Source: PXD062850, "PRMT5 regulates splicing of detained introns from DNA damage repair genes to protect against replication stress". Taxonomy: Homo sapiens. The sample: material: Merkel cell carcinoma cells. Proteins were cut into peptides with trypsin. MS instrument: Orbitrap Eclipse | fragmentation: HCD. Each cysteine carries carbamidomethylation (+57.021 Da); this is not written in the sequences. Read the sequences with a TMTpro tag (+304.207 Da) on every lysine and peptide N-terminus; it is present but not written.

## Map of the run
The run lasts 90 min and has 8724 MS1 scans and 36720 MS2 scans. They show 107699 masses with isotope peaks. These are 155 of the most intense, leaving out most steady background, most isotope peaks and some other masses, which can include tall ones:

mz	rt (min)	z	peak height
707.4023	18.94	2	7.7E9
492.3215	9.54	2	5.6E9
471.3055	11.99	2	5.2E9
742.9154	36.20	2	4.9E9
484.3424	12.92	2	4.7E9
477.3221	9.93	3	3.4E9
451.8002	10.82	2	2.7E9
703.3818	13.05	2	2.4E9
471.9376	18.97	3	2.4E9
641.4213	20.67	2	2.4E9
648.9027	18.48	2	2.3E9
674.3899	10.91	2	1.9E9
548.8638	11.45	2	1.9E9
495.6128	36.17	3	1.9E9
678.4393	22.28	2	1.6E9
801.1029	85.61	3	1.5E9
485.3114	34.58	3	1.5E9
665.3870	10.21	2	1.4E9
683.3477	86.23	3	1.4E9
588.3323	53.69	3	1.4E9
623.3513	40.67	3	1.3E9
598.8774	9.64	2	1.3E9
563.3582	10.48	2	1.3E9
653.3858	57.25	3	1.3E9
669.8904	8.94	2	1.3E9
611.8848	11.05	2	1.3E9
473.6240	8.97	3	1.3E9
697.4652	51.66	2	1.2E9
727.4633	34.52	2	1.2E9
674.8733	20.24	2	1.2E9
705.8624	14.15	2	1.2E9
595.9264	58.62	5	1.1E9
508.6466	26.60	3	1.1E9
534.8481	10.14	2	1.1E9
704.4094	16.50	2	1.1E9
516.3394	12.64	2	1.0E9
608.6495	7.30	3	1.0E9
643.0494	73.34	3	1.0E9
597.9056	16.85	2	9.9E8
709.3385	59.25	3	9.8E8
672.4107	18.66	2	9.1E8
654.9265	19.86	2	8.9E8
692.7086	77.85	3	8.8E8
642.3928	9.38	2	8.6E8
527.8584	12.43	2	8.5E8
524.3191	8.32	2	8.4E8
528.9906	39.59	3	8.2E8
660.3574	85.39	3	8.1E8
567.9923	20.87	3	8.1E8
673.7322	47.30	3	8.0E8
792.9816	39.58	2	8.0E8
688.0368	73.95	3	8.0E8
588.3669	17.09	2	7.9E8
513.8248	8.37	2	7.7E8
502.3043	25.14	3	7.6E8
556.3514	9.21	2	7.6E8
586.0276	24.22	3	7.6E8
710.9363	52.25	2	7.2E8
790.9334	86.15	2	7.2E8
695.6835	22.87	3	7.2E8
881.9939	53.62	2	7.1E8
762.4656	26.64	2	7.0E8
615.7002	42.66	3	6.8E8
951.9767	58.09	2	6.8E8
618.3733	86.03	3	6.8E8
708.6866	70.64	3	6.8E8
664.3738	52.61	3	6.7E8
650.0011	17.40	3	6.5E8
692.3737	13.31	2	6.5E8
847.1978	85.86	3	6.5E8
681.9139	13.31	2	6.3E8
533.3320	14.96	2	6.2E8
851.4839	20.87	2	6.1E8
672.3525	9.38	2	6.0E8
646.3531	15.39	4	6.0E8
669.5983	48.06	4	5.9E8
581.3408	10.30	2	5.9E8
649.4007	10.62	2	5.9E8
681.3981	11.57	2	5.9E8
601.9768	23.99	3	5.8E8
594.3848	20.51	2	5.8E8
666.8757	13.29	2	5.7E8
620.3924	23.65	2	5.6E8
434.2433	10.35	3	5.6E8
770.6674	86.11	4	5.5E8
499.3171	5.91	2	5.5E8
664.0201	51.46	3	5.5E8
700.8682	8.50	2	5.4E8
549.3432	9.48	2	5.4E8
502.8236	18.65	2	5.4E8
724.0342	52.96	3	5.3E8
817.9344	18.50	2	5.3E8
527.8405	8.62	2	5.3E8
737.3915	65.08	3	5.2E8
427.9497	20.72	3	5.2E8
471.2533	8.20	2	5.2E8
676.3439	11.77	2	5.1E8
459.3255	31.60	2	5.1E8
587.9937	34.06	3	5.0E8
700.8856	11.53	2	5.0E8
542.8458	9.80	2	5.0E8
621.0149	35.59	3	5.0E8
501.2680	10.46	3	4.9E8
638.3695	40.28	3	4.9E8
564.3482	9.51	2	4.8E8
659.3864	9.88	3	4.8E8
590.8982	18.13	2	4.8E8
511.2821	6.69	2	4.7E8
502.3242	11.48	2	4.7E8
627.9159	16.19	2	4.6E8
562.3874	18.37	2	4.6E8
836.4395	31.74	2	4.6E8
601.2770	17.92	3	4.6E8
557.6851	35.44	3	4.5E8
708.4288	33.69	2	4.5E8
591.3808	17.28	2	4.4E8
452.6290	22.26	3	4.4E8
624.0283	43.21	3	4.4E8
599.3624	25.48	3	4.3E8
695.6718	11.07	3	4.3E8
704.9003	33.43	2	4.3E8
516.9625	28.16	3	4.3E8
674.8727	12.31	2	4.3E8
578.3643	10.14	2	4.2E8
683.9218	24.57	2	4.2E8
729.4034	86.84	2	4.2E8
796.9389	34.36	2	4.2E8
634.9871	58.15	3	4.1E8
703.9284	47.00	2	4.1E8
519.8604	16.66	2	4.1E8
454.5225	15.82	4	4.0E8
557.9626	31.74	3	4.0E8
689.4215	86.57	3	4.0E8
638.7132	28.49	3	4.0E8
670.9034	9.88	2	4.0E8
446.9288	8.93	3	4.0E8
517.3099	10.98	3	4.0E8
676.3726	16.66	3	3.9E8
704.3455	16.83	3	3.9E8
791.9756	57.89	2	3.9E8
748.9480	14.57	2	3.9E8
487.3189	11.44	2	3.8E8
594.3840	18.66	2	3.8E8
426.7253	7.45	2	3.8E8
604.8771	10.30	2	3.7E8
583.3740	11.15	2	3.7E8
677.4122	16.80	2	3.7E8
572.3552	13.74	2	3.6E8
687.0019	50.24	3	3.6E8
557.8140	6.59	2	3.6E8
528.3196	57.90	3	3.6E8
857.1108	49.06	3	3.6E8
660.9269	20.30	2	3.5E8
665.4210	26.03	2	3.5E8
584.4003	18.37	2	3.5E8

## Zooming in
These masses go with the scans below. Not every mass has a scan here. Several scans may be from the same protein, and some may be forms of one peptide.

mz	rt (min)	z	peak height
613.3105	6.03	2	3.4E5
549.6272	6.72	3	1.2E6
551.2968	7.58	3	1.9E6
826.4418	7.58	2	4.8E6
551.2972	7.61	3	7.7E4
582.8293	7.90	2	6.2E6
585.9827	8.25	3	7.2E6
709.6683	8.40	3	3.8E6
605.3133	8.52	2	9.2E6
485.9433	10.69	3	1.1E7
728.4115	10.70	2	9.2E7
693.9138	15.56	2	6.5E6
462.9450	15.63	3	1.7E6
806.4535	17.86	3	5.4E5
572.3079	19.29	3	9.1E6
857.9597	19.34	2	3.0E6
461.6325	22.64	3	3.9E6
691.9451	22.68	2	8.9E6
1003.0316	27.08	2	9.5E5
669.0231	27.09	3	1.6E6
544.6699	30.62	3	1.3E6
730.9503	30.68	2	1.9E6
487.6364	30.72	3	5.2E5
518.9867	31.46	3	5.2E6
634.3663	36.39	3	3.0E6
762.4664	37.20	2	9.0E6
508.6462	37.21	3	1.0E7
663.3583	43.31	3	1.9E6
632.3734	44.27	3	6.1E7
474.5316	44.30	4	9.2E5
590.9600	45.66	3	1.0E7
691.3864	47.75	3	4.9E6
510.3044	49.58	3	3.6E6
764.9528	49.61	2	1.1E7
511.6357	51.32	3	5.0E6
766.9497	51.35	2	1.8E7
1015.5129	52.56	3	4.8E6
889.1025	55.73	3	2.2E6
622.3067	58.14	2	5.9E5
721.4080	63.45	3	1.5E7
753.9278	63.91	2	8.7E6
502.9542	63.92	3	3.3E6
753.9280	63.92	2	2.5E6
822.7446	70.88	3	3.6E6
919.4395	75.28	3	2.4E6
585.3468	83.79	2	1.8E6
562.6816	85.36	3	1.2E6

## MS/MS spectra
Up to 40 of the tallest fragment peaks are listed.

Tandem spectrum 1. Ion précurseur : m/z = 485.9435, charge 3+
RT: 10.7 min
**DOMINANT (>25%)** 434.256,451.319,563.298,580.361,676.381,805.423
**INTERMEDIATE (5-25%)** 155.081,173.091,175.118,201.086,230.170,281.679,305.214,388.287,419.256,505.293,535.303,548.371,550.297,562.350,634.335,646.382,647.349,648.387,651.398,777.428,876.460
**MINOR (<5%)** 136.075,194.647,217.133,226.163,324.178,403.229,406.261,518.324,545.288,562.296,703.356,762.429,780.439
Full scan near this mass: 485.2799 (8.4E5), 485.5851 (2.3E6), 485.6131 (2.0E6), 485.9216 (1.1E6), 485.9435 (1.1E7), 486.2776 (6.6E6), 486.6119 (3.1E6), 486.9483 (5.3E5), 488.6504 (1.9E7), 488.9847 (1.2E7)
Identified fragments:
563.298 → b2
451.319 → y1
676.381 → b3
434.256 → b1
805.423 → b4
580.361 → y2
651.398 → y3
305.214 → intact tag
281.679 → y2-H2O++
535.303 → a2
562.350 → y2-H2O
648.387 → a3
173.091 → internal EA-CO
777.428 → a4
201.086 → internal EA
876.460 → b5
226.163 → y1++
406.261 → a1
762.429 → y4-H2O
780.439 → y4
545.288 → b2-H2O
Candidate sequences: {"EELEAEK": 0.99}
Source protein: Nucleoprotein TPR (TPR, P12270)

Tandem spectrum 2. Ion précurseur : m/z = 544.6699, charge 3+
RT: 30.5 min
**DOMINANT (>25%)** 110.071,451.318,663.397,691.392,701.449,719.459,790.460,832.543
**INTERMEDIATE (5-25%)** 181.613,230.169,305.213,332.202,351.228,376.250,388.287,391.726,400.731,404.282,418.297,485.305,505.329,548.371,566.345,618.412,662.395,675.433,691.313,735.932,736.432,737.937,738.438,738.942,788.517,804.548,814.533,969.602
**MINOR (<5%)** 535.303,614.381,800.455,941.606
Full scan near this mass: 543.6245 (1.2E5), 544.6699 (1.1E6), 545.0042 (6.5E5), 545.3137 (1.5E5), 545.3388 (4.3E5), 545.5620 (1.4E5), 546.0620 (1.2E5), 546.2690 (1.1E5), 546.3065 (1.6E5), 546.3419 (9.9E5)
Identified fragments:
663.397 → y3
719.459 → b4
110.071 → imm. H
451.318 → y1
832.543 → b5
701.449 → b4-H2O
814.533 → b5-H2O
566.345 → y2
618.412 → b3
332.202 → y3++
505.329 → b2
418.297 → b1
305.213 → intact tag
400.731 → y4++
391.726 → y4-H2O++
804.548 → a5
969.602 → b6
485.305 → b6++
800.455 → y4
941.606 → a6
Candidate sequences: {"LSLTLHPDK": 0.99}
Source protein: DnaJ homolog subfamily C member 1 (DNAJC1, Q96KC8)

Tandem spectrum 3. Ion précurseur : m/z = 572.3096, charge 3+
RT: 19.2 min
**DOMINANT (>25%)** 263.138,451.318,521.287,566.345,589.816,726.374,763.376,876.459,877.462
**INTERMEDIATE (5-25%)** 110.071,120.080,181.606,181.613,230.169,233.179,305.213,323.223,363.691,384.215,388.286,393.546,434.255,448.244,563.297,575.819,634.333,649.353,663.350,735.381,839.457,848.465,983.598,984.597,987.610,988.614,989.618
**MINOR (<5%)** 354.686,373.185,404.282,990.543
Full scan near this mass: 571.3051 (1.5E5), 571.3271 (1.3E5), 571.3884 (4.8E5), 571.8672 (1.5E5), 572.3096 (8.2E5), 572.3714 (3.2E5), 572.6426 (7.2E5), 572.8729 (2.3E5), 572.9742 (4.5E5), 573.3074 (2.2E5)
Identified fragments:
763.376 → b4
726.374 → y3
451.318 → y1
566.345 → y2
876.459 → b5
634.333 → b3
563.297 → b2
735.381 → a4
363.691 → y3++
434.255 → b1
839.457 → y4
305.213 → intact tag
848.465 → a5
354.686 → y3-H2O++
Candidate sequences: {"EEAEIICDK": 0.99}
Source protein: N-acylneuraminate-9-phosphatase (NANP, Q8TBE9)

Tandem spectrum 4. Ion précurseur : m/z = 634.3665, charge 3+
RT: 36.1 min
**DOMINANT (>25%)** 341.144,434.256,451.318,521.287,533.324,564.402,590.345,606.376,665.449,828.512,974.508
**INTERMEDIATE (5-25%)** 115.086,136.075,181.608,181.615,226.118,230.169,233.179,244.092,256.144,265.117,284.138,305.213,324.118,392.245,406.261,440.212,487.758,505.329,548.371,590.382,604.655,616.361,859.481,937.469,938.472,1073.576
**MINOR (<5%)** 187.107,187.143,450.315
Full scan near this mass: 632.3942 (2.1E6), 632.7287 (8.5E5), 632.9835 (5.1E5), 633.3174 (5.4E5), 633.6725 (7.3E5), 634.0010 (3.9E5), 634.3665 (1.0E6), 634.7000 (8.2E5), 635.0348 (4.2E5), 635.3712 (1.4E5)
Identified fragments:
341.144 → internal PQD
451.318 → y1
974.508 → b6
521.287 → b2
564.402 → y2
665.449 → y3
606.376 → a3
828.512 → y4
226.118 → internal PQ
136.075 → imm. Y
616.361 → b3-H2O
305.213 → intact tag
1073.576 → b7
859.481 → b5
440.212 → internal PQDV
265.117 → internal YT
244.092 → internal QD
392.245 → b1
Candidate sequences: {"SELPQDVYTIK": 0.99}
Source protein: Serine/threonine-protein phosphatase 2A 56 kDa regulatory subunit delta isoform (PPP2R5D, Q14738)

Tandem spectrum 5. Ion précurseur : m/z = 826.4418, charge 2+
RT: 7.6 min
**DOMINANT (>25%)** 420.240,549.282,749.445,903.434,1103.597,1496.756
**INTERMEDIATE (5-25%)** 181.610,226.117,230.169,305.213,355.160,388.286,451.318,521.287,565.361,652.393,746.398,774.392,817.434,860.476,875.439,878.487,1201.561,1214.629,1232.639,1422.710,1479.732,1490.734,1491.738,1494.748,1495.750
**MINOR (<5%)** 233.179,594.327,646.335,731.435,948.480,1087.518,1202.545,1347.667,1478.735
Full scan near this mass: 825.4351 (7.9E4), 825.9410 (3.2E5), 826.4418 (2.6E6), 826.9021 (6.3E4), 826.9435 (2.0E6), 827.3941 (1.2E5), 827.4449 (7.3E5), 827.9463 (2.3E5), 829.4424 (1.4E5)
Identified fragments:
749.445 → y4
903.434 → b5
549.282 → b2
420.240 → b1
1103.597 → y7
774.392 → b4
451.318 → y1
878.487 → y5
305.213 → intact tag
875.439 → a5
521.287 → a2
565.361 → y2
1232.639 → y8
1214.629 → y8-H2O
652.393 → y3
1201.561 → b8
355.160 → internal EPQ
746.398 → a4
860.476 → y5-H2O
817.434 → parent-H2O++
226.117 → internal PQ
646.335 → b3
731.435 → y4-H2O
1087.518 → b7
Candidate sequences: {"DEPQEPSNK": 0.99}
Source protein: Nucleoprotein TPR (TPR, P12270)

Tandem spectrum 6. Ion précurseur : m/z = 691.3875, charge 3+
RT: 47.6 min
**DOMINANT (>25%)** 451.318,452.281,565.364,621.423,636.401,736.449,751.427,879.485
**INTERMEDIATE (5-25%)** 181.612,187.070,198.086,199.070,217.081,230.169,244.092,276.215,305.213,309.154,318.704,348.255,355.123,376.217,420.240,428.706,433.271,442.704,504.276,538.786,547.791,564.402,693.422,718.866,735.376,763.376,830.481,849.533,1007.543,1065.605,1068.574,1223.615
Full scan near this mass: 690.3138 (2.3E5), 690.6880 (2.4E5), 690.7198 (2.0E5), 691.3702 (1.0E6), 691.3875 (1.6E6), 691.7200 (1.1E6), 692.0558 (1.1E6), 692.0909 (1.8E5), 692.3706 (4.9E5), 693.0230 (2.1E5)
Identified fragments:
451.318 → y1
636.401 → b3
565.364 → b2
751.427 → b4
736.449 → y4
621.423 → y3
879.485 → b5
452.281 → b1
244.092 → internal DQ
305.213 → intact tag
849.533 → y5
564.402 → y2
1007.543 → b6
1223.615 → b8
217.081 → internal SE
187.070 → internal AD
199.070 → internal SE-H2O
1065.605 → y7
Candidate sequences: {"FLADQQSEIDGLK": 0.99}
Source protein: Nucleoprotein TPR (TPR, P12270)

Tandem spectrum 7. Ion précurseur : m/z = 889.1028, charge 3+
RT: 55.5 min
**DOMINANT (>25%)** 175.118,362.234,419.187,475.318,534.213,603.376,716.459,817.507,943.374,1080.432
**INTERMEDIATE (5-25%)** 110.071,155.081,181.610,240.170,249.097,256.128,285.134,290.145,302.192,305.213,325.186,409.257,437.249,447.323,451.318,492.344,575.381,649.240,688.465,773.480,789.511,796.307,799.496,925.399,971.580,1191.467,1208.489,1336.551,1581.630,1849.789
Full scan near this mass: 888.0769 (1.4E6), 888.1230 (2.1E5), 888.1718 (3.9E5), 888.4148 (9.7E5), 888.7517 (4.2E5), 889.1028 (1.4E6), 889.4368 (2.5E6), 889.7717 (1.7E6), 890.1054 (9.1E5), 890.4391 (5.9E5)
Identified fragments:
603.376 → b3
475.318 → b2
817.507 → b5
716.459 → b4
943.374 → y7
175.118 → y1
534.213 → y4
419.187 → y3
1080.432 → y8
362.234 → b1
796.307 → y6
290.145 → y2
155.081 → internal PG
1581.630 → y13
110.071 → imm. H
799.496 → b5-H2O
447.323 → a2
688.465 → a4
649.240 → y5
575.381 → a3
971.580 → b7
1191.467 → y9-NH3
1208.489 → y9
325.186 → internal PGIG
1336.551 → y10
305.213 → intact tag
789.511 → a5
285.134 → internal HF
256.128 → internal TPG
Candidate sequences: {"GLQLTPGIGGMQQHFFDDEDR": 0.99}
Source protein: Nucleoprotein TPR (TPR, P12270)

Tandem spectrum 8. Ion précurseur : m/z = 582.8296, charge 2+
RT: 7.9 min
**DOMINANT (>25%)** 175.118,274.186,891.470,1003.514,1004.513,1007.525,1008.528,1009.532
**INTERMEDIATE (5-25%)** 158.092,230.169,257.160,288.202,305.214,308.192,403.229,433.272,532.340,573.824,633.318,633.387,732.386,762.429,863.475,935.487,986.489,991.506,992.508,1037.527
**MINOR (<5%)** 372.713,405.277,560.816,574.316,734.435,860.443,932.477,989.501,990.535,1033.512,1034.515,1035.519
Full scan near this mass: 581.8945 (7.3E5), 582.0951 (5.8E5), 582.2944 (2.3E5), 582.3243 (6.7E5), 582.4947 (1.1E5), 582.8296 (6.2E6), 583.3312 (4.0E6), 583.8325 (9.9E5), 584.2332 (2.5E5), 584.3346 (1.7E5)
Identified fragments:
274.186 → y2
891.470 → b5
175.118 → y1
762.429 → b4
433.272 → b1
403.229 → y3
532.340 → b2
633.387 → b3
732.386 → y6
863.475 → a5
257.160 → y2-NH3
158.092 → y1-NH3
573.824 → parent-H2O++
633.318 → y5
305.214 → intact tag
990.535 → b6
405.277 → a1
574.316 → parent-NH3++
734.435 → a4
Candidate sequences: {"QVTEEVR": 0.99}
Source protein: Nucleoprotein TPR (TPR, P12270)

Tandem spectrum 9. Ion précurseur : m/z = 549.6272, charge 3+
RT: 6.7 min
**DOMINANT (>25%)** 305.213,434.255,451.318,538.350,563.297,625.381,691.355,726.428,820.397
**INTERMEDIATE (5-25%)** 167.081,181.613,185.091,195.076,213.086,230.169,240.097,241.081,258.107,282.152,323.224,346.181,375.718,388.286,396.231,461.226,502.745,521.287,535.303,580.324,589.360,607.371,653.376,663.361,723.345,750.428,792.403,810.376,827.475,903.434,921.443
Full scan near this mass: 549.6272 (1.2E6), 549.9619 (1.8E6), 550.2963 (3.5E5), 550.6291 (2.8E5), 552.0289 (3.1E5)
Identified fragments:
538.350 → y2
691.355 → b3
625.381 → y3
451.318 → y1
563.297 → b2
820.397 → b4
434.255 → b1
726.428 → y4
305.213 → intact tag
903.434 → b5-H2O
921.443 → b5
258.107 → internal EQ
663.361 → a3
792.403 → a4
535.303 → a2
827.475 → y5
607.371 → y3-H2O
240.097 → internal EQ-H2O
Candidate sequences: {"EEQETTSSK": 0.99}
Source protein: Nucleoprotein TPR (TPR, P12270)

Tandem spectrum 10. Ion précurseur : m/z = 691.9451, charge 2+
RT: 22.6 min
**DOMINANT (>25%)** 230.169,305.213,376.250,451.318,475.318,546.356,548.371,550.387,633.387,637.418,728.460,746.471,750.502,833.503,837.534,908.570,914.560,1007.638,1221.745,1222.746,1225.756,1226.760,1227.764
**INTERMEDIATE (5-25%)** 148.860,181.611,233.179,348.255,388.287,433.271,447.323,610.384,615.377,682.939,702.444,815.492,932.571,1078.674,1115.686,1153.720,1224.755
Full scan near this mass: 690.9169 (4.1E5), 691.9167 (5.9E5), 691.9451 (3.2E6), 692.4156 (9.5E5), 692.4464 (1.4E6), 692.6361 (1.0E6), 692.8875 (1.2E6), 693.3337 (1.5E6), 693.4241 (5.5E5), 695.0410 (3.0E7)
Identified fragments:
451.318 → y1
376.250 → b1
475.318 → b2
637.418 → y3
633.387 → b4
908.570 → y6
546.356 → b3
833.503 → b6
837.534 → y5
746.471 → b5
728.460 → b5-H2O
305.213 → intact tag
550.387 → y2
914.560 → b7-H2O
750.502 → y4
1007.638 → y7
615.377 → b4-H2O
348.255 → a1
815.492 → b6-H2O
932.571 → b7
447.323 → a2
682.939 → parent-H2O++
Candidate sequences: {"AVASLSVK": 0.99}
Source protein: Nucleoprotein TPR (TPR, P12270)

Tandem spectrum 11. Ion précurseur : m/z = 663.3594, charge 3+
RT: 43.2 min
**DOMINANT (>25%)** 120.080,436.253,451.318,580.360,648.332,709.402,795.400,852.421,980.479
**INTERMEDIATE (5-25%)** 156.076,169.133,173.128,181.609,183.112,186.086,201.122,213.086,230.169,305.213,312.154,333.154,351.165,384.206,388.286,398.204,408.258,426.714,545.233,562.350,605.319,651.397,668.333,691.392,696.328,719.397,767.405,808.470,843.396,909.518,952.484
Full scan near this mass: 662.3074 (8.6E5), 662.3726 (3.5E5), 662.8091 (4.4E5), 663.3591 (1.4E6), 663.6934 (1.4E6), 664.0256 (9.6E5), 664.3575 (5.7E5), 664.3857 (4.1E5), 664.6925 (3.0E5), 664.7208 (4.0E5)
Identified fragments:
648.332 → b3
436.253 → b1
451.318 → y1
120.080 → imm. F
709.402 → y3
580.360 → y2
980.479 → b6
795.400 → b4
852.421 → b5
909.518 → y5
808.470 → y4
173.128 → internal VT-CO
305.213 → intact tag
201.122 → internal VT
186.086 → internal GQ
691.392 → y3-H2O
183.112 → internal VT-H2O
562.350 → y2-H2O
408.258 → a1
213.086 → internal PD
333.154 → internal FGQ
545.233 → internal PDFGQ
952.484 → a6
767.405 → a4
Candidate sequences: {"MPDFGQVTVEEK": 0.99}
Source protein: Zinc finger protein 3 (ZNF3, P17036)

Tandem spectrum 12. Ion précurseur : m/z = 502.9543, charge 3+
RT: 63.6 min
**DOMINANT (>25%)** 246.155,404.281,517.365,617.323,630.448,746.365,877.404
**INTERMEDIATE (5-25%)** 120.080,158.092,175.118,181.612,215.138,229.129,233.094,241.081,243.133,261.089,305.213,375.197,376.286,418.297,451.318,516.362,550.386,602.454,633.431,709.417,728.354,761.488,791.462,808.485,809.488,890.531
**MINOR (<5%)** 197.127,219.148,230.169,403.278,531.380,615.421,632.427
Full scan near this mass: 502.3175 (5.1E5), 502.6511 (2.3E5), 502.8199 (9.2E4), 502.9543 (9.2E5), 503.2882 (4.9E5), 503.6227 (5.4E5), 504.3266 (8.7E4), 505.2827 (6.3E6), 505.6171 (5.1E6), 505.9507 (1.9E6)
Identified fragments:
517.365 → b2
630.448 → b3
404.281 → b1
617.323 → y5
746.365 → y6
246.155 → y2
877.404 → y7
375.197 → y3
890.531 → b5
761.488 → b4
175.118 → y1
728.354 → y6-H2O
305.213 → intact tag
376.286 → a1
602.454 → a3
261.089 → internal ME
215.138 → internal EL-CO
158.092 → y1-NH3
243.133 → internal EL
229.129 → y2-NH3
233.094 → internal ME-CO
Candidate sequences: {"VLLMELEEAR": 0.99}
Source protein: Nucleoprotein TPR (TPR, P12270)

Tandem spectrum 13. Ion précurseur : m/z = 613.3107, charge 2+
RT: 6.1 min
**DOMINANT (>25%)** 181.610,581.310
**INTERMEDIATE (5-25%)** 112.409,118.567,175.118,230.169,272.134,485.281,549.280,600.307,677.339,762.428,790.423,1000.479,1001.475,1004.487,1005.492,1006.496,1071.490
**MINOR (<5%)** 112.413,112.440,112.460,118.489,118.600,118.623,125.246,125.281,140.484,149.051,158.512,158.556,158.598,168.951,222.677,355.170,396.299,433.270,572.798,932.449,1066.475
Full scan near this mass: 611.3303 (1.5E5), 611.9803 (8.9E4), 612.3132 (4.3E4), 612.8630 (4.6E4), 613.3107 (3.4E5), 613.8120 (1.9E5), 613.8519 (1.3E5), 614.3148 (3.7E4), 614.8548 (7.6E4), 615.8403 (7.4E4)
Identified fragments:
581.310 → parent-CH4SO++
677.339 → b3
485.281 → y4-CH4SO
762.428 → a4
790.423 → b4
549.280 → y4
600.307 → y5-CH4SO
175.118 → y1
272.134 → y2-NH3
433.270 → b1
Candidate sequences: {"QEDIM(+15.99)NR": 0.90}
Source protein: Nuclear pore complex protein Nup88 (NUP88, Q99567)

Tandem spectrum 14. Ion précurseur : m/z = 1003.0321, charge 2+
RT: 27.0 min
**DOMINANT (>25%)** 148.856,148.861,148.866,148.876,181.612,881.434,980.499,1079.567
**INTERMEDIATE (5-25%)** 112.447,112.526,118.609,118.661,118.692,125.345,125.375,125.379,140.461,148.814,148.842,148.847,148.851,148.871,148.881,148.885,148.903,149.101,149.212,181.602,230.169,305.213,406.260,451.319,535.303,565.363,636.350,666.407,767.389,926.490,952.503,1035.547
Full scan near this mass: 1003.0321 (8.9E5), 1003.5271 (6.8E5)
Identified fragments:
881.434 → b5
980.499 → b6
1079.567 → b7
926.490 → y5
451.319 → y1
305.213 → intact tag
636.350 → b3
406.260 → b1
952.503 → a6
767.389 → b4
565.363 → y2
666.407 → y3
535.303 → b2
Candidate sequences: {"TETMNVVMETNK": 0.99}
Source protein: Nucleoprotein TPR (TPR, P12270)

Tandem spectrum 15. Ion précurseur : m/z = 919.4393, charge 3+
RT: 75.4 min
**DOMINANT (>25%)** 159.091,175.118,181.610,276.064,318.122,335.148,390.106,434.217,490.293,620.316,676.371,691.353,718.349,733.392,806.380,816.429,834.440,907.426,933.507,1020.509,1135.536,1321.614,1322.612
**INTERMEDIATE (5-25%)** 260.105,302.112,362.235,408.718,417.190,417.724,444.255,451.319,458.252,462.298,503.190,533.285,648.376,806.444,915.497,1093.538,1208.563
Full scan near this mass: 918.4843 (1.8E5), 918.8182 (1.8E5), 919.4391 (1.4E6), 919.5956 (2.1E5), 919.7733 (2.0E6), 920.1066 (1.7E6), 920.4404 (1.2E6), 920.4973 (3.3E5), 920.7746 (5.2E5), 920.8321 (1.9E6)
Identified fragments:
691.353 → y6
834.440 → b5
1135.536 → y10
490.293 → b2
907.426 → y8
1322.612 → b9
1020.509 → y9
933.507 → b6
1321.614 → y11
159.091 → imm. W
816.429 → b5-H2O
806.380 → y7
676.371 → b3
390.106 → internal CDN
733.392 → b4
620.316 → y5
434.217 → y3
175.118 → y1
335.148 → y2
318.122 → y2-NH3
276.064 → internal CD
915.497 → b6-H2O
362.235 → b1
1208.563 → b8
533.285 → y4
302.112 → internal WD
503.190 → internal CDNL
806.444 → a5
648.376 → a3
417.190 → y3-NH3
462.298 → a2
260.105 → internal VC
1093.538 → b7
Candidate sequences: {"GQWGTVCDNLWDLTDASVVCR": 0.99}
Source protein: Galectin-3-binding protein (LGALS3BP, Q08380)

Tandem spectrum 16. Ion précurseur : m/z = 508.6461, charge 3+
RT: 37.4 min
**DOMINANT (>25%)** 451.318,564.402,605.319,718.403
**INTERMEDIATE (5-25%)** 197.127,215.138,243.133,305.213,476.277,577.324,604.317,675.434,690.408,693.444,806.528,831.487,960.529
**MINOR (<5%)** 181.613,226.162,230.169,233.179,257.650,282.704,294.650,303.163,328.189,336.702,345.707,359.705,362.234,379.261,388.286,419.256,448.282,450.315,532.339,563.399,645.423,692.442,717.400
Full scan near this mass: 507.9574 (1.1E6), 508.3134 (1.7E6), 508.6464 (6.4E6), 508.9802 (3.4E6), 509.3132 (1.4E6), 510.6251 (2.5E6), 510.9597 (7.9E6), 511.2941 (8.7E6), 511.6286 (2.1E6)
Identified fragments:
605.319 → b3
451.318 → y1
718.403 → b4
564.402 → y2
693.444 → y3
476.277 → b2
577.324 → a3
806.528 → y4
831.487 → b5
690.408 → a4
960.529 → b6
215.138 → internal EI-CO
243.133 → internal EI
675.434 → y3-H2O
305.213 → intact tag
362.234 → b1
226.162 → y1++
282.704 → y2++
448.282 → a2
Candidate sequences: {"GNEILELK": 0.99}
Source protein: Nucleoprotein TPR (TPR, P12270)

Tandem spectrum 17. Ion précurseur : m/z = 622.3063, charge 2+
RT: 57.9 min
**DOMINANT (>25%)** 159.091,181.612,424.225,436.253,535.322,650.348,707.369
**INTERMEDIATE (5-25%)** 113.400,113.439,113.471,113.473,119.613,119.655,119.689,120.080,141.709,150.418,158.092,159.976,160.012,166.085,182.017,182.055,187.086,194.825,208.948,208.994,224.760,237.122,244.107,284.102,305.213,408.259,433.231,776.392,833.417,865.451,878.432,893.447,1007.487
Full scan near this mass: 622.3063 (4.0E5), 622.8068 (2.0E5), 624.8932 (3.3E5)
Identified fragments:
707.369 → b4
159.091 → imm. W
436.253 → b1
650.348 → b3
535.322 → b2
893.447 → b5
865.451 → a5
166.085 → y1
237.122 → y2
120.080 → imm. F
408.259 → a1
244.107 → internal GW
1007.487 → b6
305.213 → intact tag
Candidate sequences: {"MVDGWNAF": 0.99}
Source protein: Terminal uridylyltransferase 4 (TUT4, Q5TAX3)

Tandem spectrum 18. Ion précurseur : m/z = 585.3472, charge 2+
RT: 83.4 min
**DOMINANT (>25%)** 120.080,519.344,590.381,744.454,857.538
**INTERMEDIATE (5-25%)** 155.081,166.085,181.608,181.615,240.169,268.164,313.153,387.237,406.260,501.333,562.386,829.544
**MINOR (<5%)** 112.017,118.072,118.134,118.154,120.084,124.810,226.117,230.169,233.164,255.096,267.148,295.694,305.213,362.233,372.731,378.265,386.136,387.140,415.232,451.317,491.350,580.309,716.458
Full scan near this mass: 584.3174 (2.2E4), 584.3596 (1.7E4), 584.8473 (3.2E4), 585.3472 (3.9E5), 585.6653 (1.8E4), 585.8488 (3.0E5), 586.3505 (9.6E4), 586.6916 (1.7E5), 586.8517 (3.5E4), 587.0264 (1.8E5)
Identified fragments:
590.381 → b3
120.080 → imm. F
744.454 → b5
519.344 → b2
857.538 → b6
313.153 → y2
829.544 → a6
268.164 → internal PGL
155.081 → internal PG
406.260 → b1
562.386 → a3
166.085 → y1
501.333 → b2-H2O
415.232 → internal PGLF
491.350 → a2
226.117 → internal APG
305.213 → intact tag
716.458 → a5
378.265 → a1
580.309 → y5
Candidate sequences: {"TLAPGLFF": 0.99}
Source protein: Dehydrogenase/reductase SDR family member 7B (DHRS7B, Q6IAN0)

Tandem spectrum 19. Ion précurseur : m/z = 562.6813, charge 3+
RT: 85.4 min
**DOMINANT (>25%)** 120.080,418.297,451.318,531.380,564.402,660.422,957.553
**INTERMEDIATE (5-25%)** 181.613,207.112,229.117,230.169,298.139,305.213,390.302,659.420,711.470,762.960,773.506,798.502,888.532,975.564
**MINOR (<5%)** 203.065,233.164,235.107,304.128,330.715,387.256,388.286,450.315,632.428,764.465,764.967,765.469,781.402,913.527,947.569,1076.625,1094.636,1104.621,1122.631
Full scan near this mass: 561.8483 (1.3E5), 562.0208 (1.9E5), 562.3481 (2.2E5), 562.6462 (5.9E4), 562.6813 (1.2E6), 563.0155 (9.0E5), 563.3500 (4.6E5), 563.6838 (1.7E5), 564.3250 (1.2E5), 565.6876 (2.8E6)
Identified fragments:
451.318 → y1
660.422 → b3
564.402 → y2
120.080 → imm. F
957.553 → b6-H2O
531.380 → b2
418.297 → b1
888.532 → b5
975.564 → b6
773.506 → b4
207.112 → internal SF-CO
711.470 → y3
229.117 → internal LD
305.213 → intact tag
798.502 → y4
390.302 → a1
1104.621 → b7-H2O
632.428 → a3
947.569 → a6
235.107 → internal SF
1094.636 → a7
1122.631 → b7
203.065 → internal DS
913.527 → y5
Candidate sequences: {"LLELDSFLK": 0.99}
Source protein: Proteasome activator complex subunit 3 (PSME3, P61289)

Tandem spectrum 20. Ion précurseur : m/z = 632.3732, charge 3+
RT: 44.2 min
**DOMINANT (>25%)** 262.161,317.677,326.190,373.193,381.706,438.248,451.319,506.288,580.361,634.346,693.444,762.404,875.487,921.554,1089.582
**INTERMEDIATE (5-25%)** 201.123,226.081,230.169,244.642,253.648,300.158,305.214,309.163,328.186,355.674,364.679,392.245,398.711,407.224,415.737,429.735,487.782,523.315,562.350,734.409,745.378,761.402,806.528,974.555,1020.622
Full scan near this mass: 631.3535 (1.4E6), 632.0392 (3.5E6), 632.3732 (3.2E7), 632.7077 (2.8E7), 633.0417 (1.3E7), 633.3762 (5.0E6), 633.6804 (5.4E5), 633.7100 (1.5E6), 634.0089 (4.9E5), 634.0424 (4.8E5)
Identified fragments:
580.361 → y2
762.404 → b4
693.444 → y3
451.319 → y1
1089.582 → b7
634.346 → b3
875.487 → b5
506.288 → b2
921.554 → y5
392.245 → b1
305.214 → intact tag
328.186 → internal LVD
562.350 → y2-H2O
806.528 → y4
1020.622 → y6
974.555 → b6
734.409 → a4
745.378 → b4-NH3
Candidate sequences: {"SNQQLVDIIEK": 0.99}
Source protein: Proteasome activator complex subunit 3 (PSME3, P61289)

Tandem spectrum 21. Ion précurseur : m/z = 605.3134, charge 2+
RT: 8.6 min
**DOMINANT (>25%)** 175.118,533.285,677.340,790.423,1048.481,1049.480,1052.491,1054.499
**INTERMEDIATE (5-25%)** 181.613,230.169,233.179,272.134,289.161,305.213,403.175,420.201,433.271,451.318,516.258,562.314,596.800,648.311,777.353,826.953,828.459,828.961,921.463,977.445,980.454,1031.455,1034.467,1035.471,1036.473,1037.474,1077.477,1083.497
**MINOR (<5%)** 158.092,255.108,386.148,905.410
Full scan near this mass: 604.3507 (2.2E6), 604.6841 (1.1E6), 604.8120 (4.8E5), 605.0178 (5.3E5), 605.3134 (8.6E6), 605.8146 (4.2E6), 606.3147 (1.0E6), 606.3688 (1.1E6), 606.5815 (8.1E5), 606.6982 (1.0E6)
Relative to scan 13, the neutral mass is about 15.99 Da lighter. The peaks in common include that scan's b1, b3, b4 and y1. Shifted by that mass: that scan's y4 to 533.285.
Identified fragments:
533.285 → y4
677.340 → b3
175.118 → y1
790.423 → b4
272.134 → y2-NH3
648.311 → y5
433.271 → b1
596.800 → parent-NH3++
921.463 → b5
305.213 → intact tag
562.314 → b2
403.175 → y3-NH3
777.353 → y6
420.201 → y3
289.161 → y2
516.258 → y4-NH3
158.092 → y1-NH3
Candidate sequences: {"QEDIMNR": 0.99}
Source protein: Nuclear pore complex protein Nup88 (NUP88, Q99567)

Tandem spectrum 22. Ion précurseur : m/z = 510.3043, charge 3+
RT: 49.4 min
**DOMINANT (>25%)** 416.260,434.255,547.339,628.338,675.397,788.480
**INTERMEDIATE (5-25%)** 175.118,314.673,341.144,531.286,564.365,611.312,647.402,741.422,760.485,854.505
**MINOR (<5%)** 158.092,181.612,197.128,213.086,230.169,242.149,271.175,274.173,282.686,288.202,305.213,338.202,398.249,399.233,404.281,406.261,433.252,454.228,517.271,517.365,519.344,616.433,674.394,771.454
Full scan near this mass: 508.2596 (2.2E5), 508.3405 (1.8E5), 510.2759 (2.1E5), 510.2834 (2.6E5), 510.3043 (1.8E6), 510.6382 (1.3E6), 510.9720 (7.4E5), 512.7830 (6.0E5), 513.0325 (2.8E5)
Identified fragments:
628.338 → y5
675.397 → b3
788.480 → b4
434.255 → b1
547.339 → b2
416.260 → y3
314.673 → y5++
531.286 → y4
175.118 → y1
341.144 → internal PDQ
741.422 → y6
854.505 → y7
647.402 → a3
611.312 → y5-NH3
760.485 → a4
519.344 → a2
399.233 → y3-NH3
213.086 → internal PD
454.228 → internal IPDQ
158.092 → y1-NH3
305.213 → intact tag
242.149 → internal LQ
406.261 → a1
288.202 → y2
271.175 → y2-NH3
398.249 → y3-H2O
771.454 → b4-NH3
Candidate sequences: {"ELQLIPDQLR": 0.99}
Source protein: Nuclear pore complex protein Nup88 (NUP88, Q99567)

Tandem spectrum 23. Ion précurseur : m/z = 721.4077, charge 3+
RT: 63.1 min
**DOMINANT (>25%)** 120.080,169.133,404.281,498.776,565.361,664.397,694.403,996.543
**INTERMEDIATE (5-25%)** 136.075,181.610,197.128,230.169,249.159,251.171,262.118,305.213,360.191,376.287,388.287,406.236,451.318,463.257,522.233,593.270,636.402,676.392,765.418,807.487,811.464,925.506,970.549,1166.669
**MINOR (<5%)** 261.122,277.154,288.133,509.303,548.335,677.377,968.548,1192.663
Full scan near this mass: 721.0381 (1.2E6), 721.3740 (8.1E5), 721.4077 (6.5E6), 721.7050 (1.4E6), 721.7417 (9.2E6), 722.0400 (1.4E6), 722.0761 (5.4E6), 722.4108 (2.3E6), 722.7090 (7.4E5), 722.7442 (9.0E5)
Identified fragments:
404.281 → b1
664.397 → b3
565.361 → y2
996.543 → b6
694.403 → y3
169.133 → internal PV-CO
120.080 → imm. F
451.318 → y1
197.128 → internal PV
811.464 → b4
807.487 → y4
925.506 → b5
305.213 → intact tag
360.191 → internal PVY
970.549 → y5
262.118 → internal FN
376.287 → a1
136.075 → imm. Y
522.233 → internal PYFN
249.159 → internal YL-CO
676.392 → y3-H2O
1166.669 → y7
593.270 → internal PYFNA
636.402 → a3
277.154 → internal YL
968.548 → a6
677.377 → y3-NH3
548.335 → y2-NH3
261.122 → internal PY
1192.663 → b8
Candidate sequences: {"VPYFNAPVYLENK": 0.99}
Source protein: H/ACA ribonucleoprotein complex subunit 1 (GAR1, Q9NY12)

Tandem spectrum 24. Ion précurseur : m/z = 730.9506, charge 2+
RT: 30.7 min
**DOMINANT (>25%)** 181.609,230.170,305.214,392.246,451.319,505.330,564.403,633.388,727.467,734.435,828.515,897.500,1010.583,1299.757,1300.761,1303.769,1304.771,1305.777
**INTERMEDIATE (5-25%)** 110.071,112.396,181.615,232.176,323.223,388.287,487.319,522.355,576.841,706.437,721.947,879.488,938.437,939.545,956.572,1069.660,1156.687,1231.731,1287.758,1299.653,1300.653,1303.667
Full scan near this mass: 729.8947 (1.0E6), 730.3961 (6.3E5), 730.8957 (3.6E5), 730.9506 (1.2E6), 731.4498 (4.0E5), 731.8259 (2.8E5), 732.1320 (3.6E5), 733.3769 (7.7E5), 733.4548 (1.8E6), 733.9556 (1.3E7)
Identified fragments:
451.319 → y1
633.388 → b3
392.246 → b1
564.403 → y2
897.500 → b5
734.435 → b4
305.214 → intact tag
727.467 → y3
1010.583 → b6
505.330 → b2
828.515 → y4
1069.660 → y6
956.572 → y5
879.488 → b5-H2O
487.319 → b2-H2O
939.545 → y5-NH3
721.947 → parent-H2O++
706.437 → a4
Candidate sequences: {"SLQTYLK": 0.99}
Source protein: CLIP-associating protein 2 (CLASP2, O75122)

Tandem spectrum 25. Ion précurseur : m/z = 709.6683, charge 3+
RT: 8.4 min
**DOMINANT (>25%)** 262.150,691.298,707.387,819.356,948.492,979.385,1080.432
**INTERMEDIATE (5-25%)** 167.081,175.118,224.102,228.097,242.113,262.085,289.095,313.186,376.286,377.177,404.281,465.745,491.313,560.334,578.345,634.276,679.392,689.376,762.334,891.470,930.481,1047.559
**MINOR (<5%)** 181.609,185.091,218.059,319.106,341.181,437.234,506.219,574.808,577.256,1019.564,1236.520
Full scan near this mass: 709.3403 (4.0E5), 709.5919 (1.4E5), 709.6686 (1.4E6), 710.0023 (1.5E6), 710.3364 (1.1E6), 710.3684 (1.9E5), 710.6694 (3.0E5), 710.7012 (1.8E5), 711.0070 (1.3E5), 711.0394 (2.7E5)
Identified fragments:
707.387 → b4
262.150 → y2
819.356 → y9
691.298 → y7
948.492 → b7
1080.432 → y11
979.385 → y10
404.281 → b1
762.334 → y8
578.345 → b3
224.102 → internal PSG-H2O
491.313 → b2
634.276 → y6
679.392 → a4
1047.559 → b8
689.376 → b4-H2O
891.470 → b6
930.481 → b7-H2O
242.113 → internal PSG
377.177 → y3
560.334 → b3-H2O
175.118 → y1
262.085 → internal TC
167.081 → internal PS-H2O
289.095 → internal CGA
376.286 → a1
319.106 → internal TCG
341.181 → internal PSGV
185.091 → internal PS
506.219 → y4
1019.564 → a8
218.059 → internal CG
1236.520 → y13
577.256 → y5
Candidate sequences: {"VSSEPSGVTCGAGGAEDSR": 0.99}
Source protein: Thioredoxin domain-containing protein 15 (TXNDC15, Q96J42)

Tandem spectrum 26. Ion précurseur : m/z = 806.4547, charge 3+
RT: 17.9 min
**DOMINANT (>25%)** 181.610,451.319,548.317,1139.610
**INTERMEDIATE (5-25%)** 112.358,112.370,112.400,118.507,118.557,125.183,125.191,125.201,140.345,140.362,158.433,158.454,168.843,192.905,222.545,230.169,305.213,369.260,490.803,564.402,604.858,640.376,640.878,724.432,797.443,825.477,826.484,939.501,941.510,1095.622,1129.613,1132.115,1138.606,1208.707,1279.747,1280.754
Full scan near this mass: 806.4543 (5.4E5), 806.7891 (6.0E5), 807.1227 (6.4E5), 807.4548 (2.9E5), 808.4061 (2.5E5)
Identified fragments:
548.317 → b4++
451.319 → y1
640.878 → b6++ iso1
604.858 → b5++
640.376 → b6++
1138.606 → y7
305.213 → intact tag
825.477 → y4
564.402 → y2
1280.754 → b6 iso1
724.432 → y3
1095.622 → b4
1208.707 → b5
1279.747 → b6
490.803 → b3++
369.260 → b1++
Candidate sequences: {"KQDDLAPSETCLK": 0.99}
Source protein: Terminal uridylyltransferase 4 (TUT4, Q5TAX3)

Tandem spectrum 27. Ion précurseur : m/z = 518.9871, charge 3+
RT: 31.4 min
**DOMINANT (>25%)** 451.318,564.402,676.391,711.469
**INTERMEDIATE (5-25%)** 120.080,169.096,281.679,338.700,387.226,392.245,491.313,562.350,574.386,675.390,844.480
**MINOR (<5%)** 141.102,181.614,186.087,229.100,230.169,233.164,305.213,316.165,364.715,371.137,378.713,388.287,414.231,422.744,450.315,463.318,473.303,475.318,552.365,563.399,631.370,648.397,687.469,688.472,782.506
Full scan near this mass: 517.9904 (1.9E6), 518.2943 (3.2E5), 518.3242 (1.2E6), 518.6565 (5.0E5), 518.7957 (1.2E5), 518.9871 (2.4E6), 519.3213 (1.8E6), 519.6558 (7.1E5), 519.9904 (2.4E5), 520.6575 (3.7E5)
Identified fragments:
676.391 → b4
451.318 → y1
564.402 → y2
711.469 → y3
562.350 → b3
491.313 → b2
120.080 → imm. F
844.480 → b6
392.245 → b1
169.096 → internal PA
648.397 → a4
141.102 → internal PA-CO
782.506 → y4
305.213 → intact tag
186.087 → internal AN
316.165 → internal PAF
473.303 → b2-H2O
463.318 → a2
Candidate sequences: {"SVANPAFLK": 0.99}
Source protein: Nuclear pore complex protein Nup88 (NUP88, Q99567)

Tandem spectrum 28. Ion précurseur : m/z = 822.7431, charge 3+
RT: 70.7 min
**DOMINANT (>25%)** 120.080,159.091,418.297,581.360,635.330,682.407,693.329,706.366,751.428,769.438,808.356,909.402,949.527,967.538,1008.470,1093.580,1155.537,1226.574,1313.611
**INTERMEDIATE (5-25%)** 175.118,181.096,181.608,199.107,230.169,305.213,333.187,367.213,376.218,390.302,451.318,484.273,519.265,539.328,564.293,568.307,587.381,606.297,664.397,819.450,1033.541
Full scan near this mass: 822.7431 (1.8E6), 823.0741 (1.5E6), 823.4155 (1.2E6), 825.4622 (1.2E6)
Identified fragments:
159.091 → imm. W
769.438 → b4
909.402 → y8
693.329 → y6
1155.537 → y10
1008.470 → y9
967.538 → b6
418.297 → b1
949.527 → b6-H2O
682.407 → b3
808.356 → y7
751.428 → b4-H2O
1226.574 → y11
1313.611 → y12
120.080 → imm. F
581.360 → b2
175.118 → y1
305.213 → intact tag
606.297 → y5
519.265 → y4
390.302 → a1
664.397 → b3-H2O
333.187 → y3
181.096 → internal PT-H2O
199.107 → internal PT
Candidate sequences: {"IYTSPTWSAFVTDSSWSAR": 0.99}
Source protein: Galectin-3-binding protein (LGALS3BP, Q08380)

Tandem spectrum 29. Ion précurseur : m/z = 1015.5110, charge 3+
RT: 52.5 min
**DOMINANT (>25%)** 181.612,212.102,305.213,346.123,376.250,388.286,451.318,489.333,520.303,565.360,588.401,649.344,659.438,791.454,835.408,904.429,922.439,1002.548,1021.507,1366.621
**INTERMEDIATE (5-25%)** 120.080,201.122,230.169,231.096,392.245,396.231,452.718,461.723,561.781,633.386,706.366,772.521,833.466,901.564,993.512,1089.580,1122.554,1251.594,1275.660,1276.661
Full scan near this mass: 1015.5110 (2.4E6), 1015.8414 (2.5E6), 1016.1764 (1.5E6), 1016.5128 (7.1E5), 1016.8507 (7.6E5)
Identified fragments:
791.454 → y4
835.408 → b5
1021.507 → b7
922.439 → b6
565.360 → y2
904.429 → b6-H2O
1366.621 → b10
649.344 → b3
1002.548 → y6
305.213 → intact tag
451.318 → y1
346.123 → internal TED
520.303 → b2
212.102 → internal PN
706.366 → b4
1089.580 → y7
120.080 → imm. F
231.096 → internal TE
1251.594 → b9
396.231 → y4++
392.245 → b1
1122.554 → b8
201.122 → internal VT
993.512 → a7
Candidate sequences: {"SQEGESVTEDISFLESPNPENK": 0.99}
Source protein: Protein sel-1 homolog 1 (SEL1L, Q9UBV2)

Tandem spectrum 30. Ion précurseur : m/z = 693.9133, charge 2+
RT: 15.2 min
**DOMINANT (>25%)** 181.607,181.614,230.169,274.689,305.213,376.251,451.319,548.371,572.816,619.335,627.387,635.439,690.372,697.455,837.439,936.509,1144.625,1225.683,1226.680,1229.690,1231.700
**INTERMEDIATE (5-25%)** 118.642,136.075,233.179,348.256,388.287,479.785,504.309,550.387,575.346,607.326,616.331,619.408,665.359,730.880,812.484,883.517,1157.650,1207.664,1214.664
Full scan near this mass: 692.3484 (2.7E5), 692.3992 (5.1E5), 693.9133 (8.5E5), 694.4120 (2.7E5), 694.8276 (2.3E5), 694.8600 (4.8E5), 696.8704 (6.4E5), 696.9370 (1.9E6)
Identified fragments:
451.319 → y1
690.372 → b4
936.509 → b6
305.213 → intact tag
697.455 → y3
837.439 → b5
376.251 → b1
550.387 → y2
575.346 → b3
504.309 → b2
812.484 → y4
348.256 → a1
883.517 → y5
Candidate sequences: {"AQADFVK": 0.99}
Source protein: Leucine-rich repeat and WD repeat-containing protein 1 (LRWD1, Q9UFC0)

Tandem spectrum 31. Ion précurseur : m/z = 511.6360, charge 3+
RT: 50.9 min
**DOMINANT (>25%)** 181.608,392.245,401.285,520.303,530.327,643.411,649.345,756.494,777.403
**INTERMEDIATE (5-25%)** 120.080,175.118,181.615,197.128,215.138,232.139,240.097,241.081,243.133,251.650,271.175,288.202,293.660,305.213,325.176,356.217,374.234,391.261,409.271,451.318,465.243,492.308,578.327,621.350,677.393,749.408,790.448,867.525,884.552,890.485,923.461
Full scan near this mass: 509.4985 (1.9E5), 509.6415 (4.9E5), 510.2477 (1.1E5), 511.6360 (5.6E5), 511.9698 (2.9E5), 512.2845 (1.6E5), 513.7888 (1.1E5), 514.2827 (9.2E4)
Identified fragments:
643.411 → y5
777.403 → b4
520.303 → b2
756.494 → y6
530.327 → y4
649.345 → b3
392.245 → b1
401.285 → y3
175.118 → y1
305.213 → intact tag
356.217 → internal ILE
243.133 → internal LE
884.552 → y7
867.525 → y7-NH3
271.175 → y2-NH3
890.485 → b5
288.202 → y2
621.350 → a3
492.308 → a2
215.138 → internal LE-CO
749.408 → a4
Candidate sequences: {"SQEQILEILR": 0.99}
Source protein: Nucleoprotein TPR (TPR, P12270)

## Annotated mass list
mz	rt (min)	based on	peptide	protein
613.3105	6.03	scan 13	QEDIM(+15.99)NR	NUP88
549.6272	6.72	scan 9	EEQETTSSK	TPR
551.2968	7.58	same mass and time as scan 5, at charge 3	DEPQEPSNK	TPR
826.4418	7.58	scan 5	DEPQEPSNK	TPR
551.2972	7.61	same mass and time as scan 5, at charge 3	DEPQEPSNK	TPR
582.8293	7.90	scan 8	QVTEEVR	TPR
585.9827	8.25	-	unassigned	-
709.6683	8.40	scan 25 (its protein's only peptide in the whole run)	VSSEPSGVTCGAGGAEDSR	TXNDC15 (rests on one peptide)
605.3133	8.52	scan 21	QEDIMNR	NUP88
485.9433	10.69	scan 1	EELEAEK	TPR
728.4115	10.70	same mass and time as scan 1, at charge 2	EELEAEK	TPR
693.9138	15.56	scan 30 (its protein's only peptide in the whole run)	AQADFVK	LRWD1 (rests on one peptide)
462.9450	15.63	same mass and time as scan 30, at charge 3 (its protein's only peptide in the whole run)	AQADFVK	LRWD1 (rests on one peptide)
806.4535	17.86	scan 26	KQDDLAPSETCLK	TUT4
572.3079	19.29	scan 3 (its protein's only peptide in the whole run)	EEAEIICDK	NANP (rests on one peptide)
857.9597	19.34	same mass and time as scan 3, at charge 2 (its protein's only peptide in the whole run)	EEAEIICDK	NANP (rests on one peptide)
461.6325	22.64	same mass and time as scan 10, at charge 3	AVASLSVK	TPR
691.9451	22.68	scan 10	AVASLSVK	TPR
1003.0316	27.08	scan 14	TETMNVVMETNK	TPR
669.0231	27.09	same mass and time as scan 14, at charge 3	TETMNVVMETNK	TPR
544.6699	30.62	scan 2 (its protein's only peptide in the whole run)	LSLTLHPDK	DNAJC1 (rests on one peptide)
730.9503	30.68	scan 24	SLQTYLK	CLASP2
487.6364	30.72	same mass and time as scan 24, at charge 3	SLQTYLK	CLASP2
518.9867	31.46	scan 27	SVANPAFLK	NUP88
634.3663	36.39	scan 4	SELPQDVYTIK	PPP2R5D
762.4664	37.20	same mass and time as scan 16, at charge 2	GNEILELK	TPR
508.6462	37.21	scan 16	GNEILELK	TPR
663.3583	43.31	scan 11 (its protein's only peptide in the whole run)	MPDFGQVTVEEK	ZNF3 (rests on one peptide)
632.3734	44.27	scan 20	SNQQLVDIIEK	PSME3
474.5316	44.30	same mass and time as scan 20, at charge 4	SNQQLVDIIEK	PSME3
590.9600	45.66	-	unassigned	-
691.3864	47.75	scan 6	FLADQQSEIDGLK	TPR
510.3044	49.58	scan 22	ELQLIPDQLR	NUP88
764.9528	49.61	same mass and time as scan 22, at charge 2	ELQLIPDQLR	NUP88
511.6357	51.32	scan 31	SQEQILEILR	TPR
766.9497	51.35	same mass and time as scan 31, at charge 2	SQEQILEILR	TPR
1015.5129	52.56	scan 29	SQEGESVTEDISFLESPNPENK	SEL1L
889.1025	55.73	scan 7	GLQLTPGIGGMQQHFFDDEDR	TPR
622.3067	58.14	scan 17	MVDGWNAF	TUT4
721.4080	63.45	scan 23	VPYFNAPVYLENK	GAR1
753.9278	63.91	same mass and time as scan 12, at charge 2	VLLMELEEAR	TPR
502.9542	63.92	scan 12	VLLMELEEAR	TPR
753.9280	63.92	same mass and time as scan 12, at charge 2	VLLMELEEAR	TPR
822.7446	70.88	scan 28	IYTSPTWSAFVTDSSWSAR	LGALS3BP
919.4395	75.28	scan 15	GQWGTVCDNLWDLTDASVVCR	LGALS3BP
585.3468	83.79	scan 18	TLAPGLFF	DHRS7B
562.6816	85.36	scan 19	LLELDSFLK	PSME3

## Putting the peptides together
- Scans 1, 5, 6, 7, 8, 9, 10, 12, 14, 16 and 31: 11 peptides of Nucleoprotein TPR (TPR, P12270). These scans cover residues 28-40, 118-124, 216-223, 450-457, 502-511, 567-575, 981-987, 1192-1201, 1266-1277, 1629-1637 and 2112-2132 of its 2363 residues.
- Scans 13, 21, 22 and 27: 3 peptides of Nuclear pore complex protein Nup88 (NUP88, Q99567). These scans cover residues 540-548, 633-639 and 664-673 of its 741 residues.
- Scans 15 and 28: 2 peptides of Galectin-3-binding protein (LGALS3BP, Q08380). These scans cover residues 43-63 and 408-426 of its 585 residues.
- Scans 17 and 26: 2 peptides of Terminal uridylyltransferase 4 (TUT4, Q5TAX3). These scans cover residues 815-827 and 1156-1163 of its 1644 residues.
- Scans 19 and 20: 2 peptides of Proteasome activator complex subunit 3 (PSME3, P61289). These scans cover residues 38-46 and 111-121 of its 254 residues.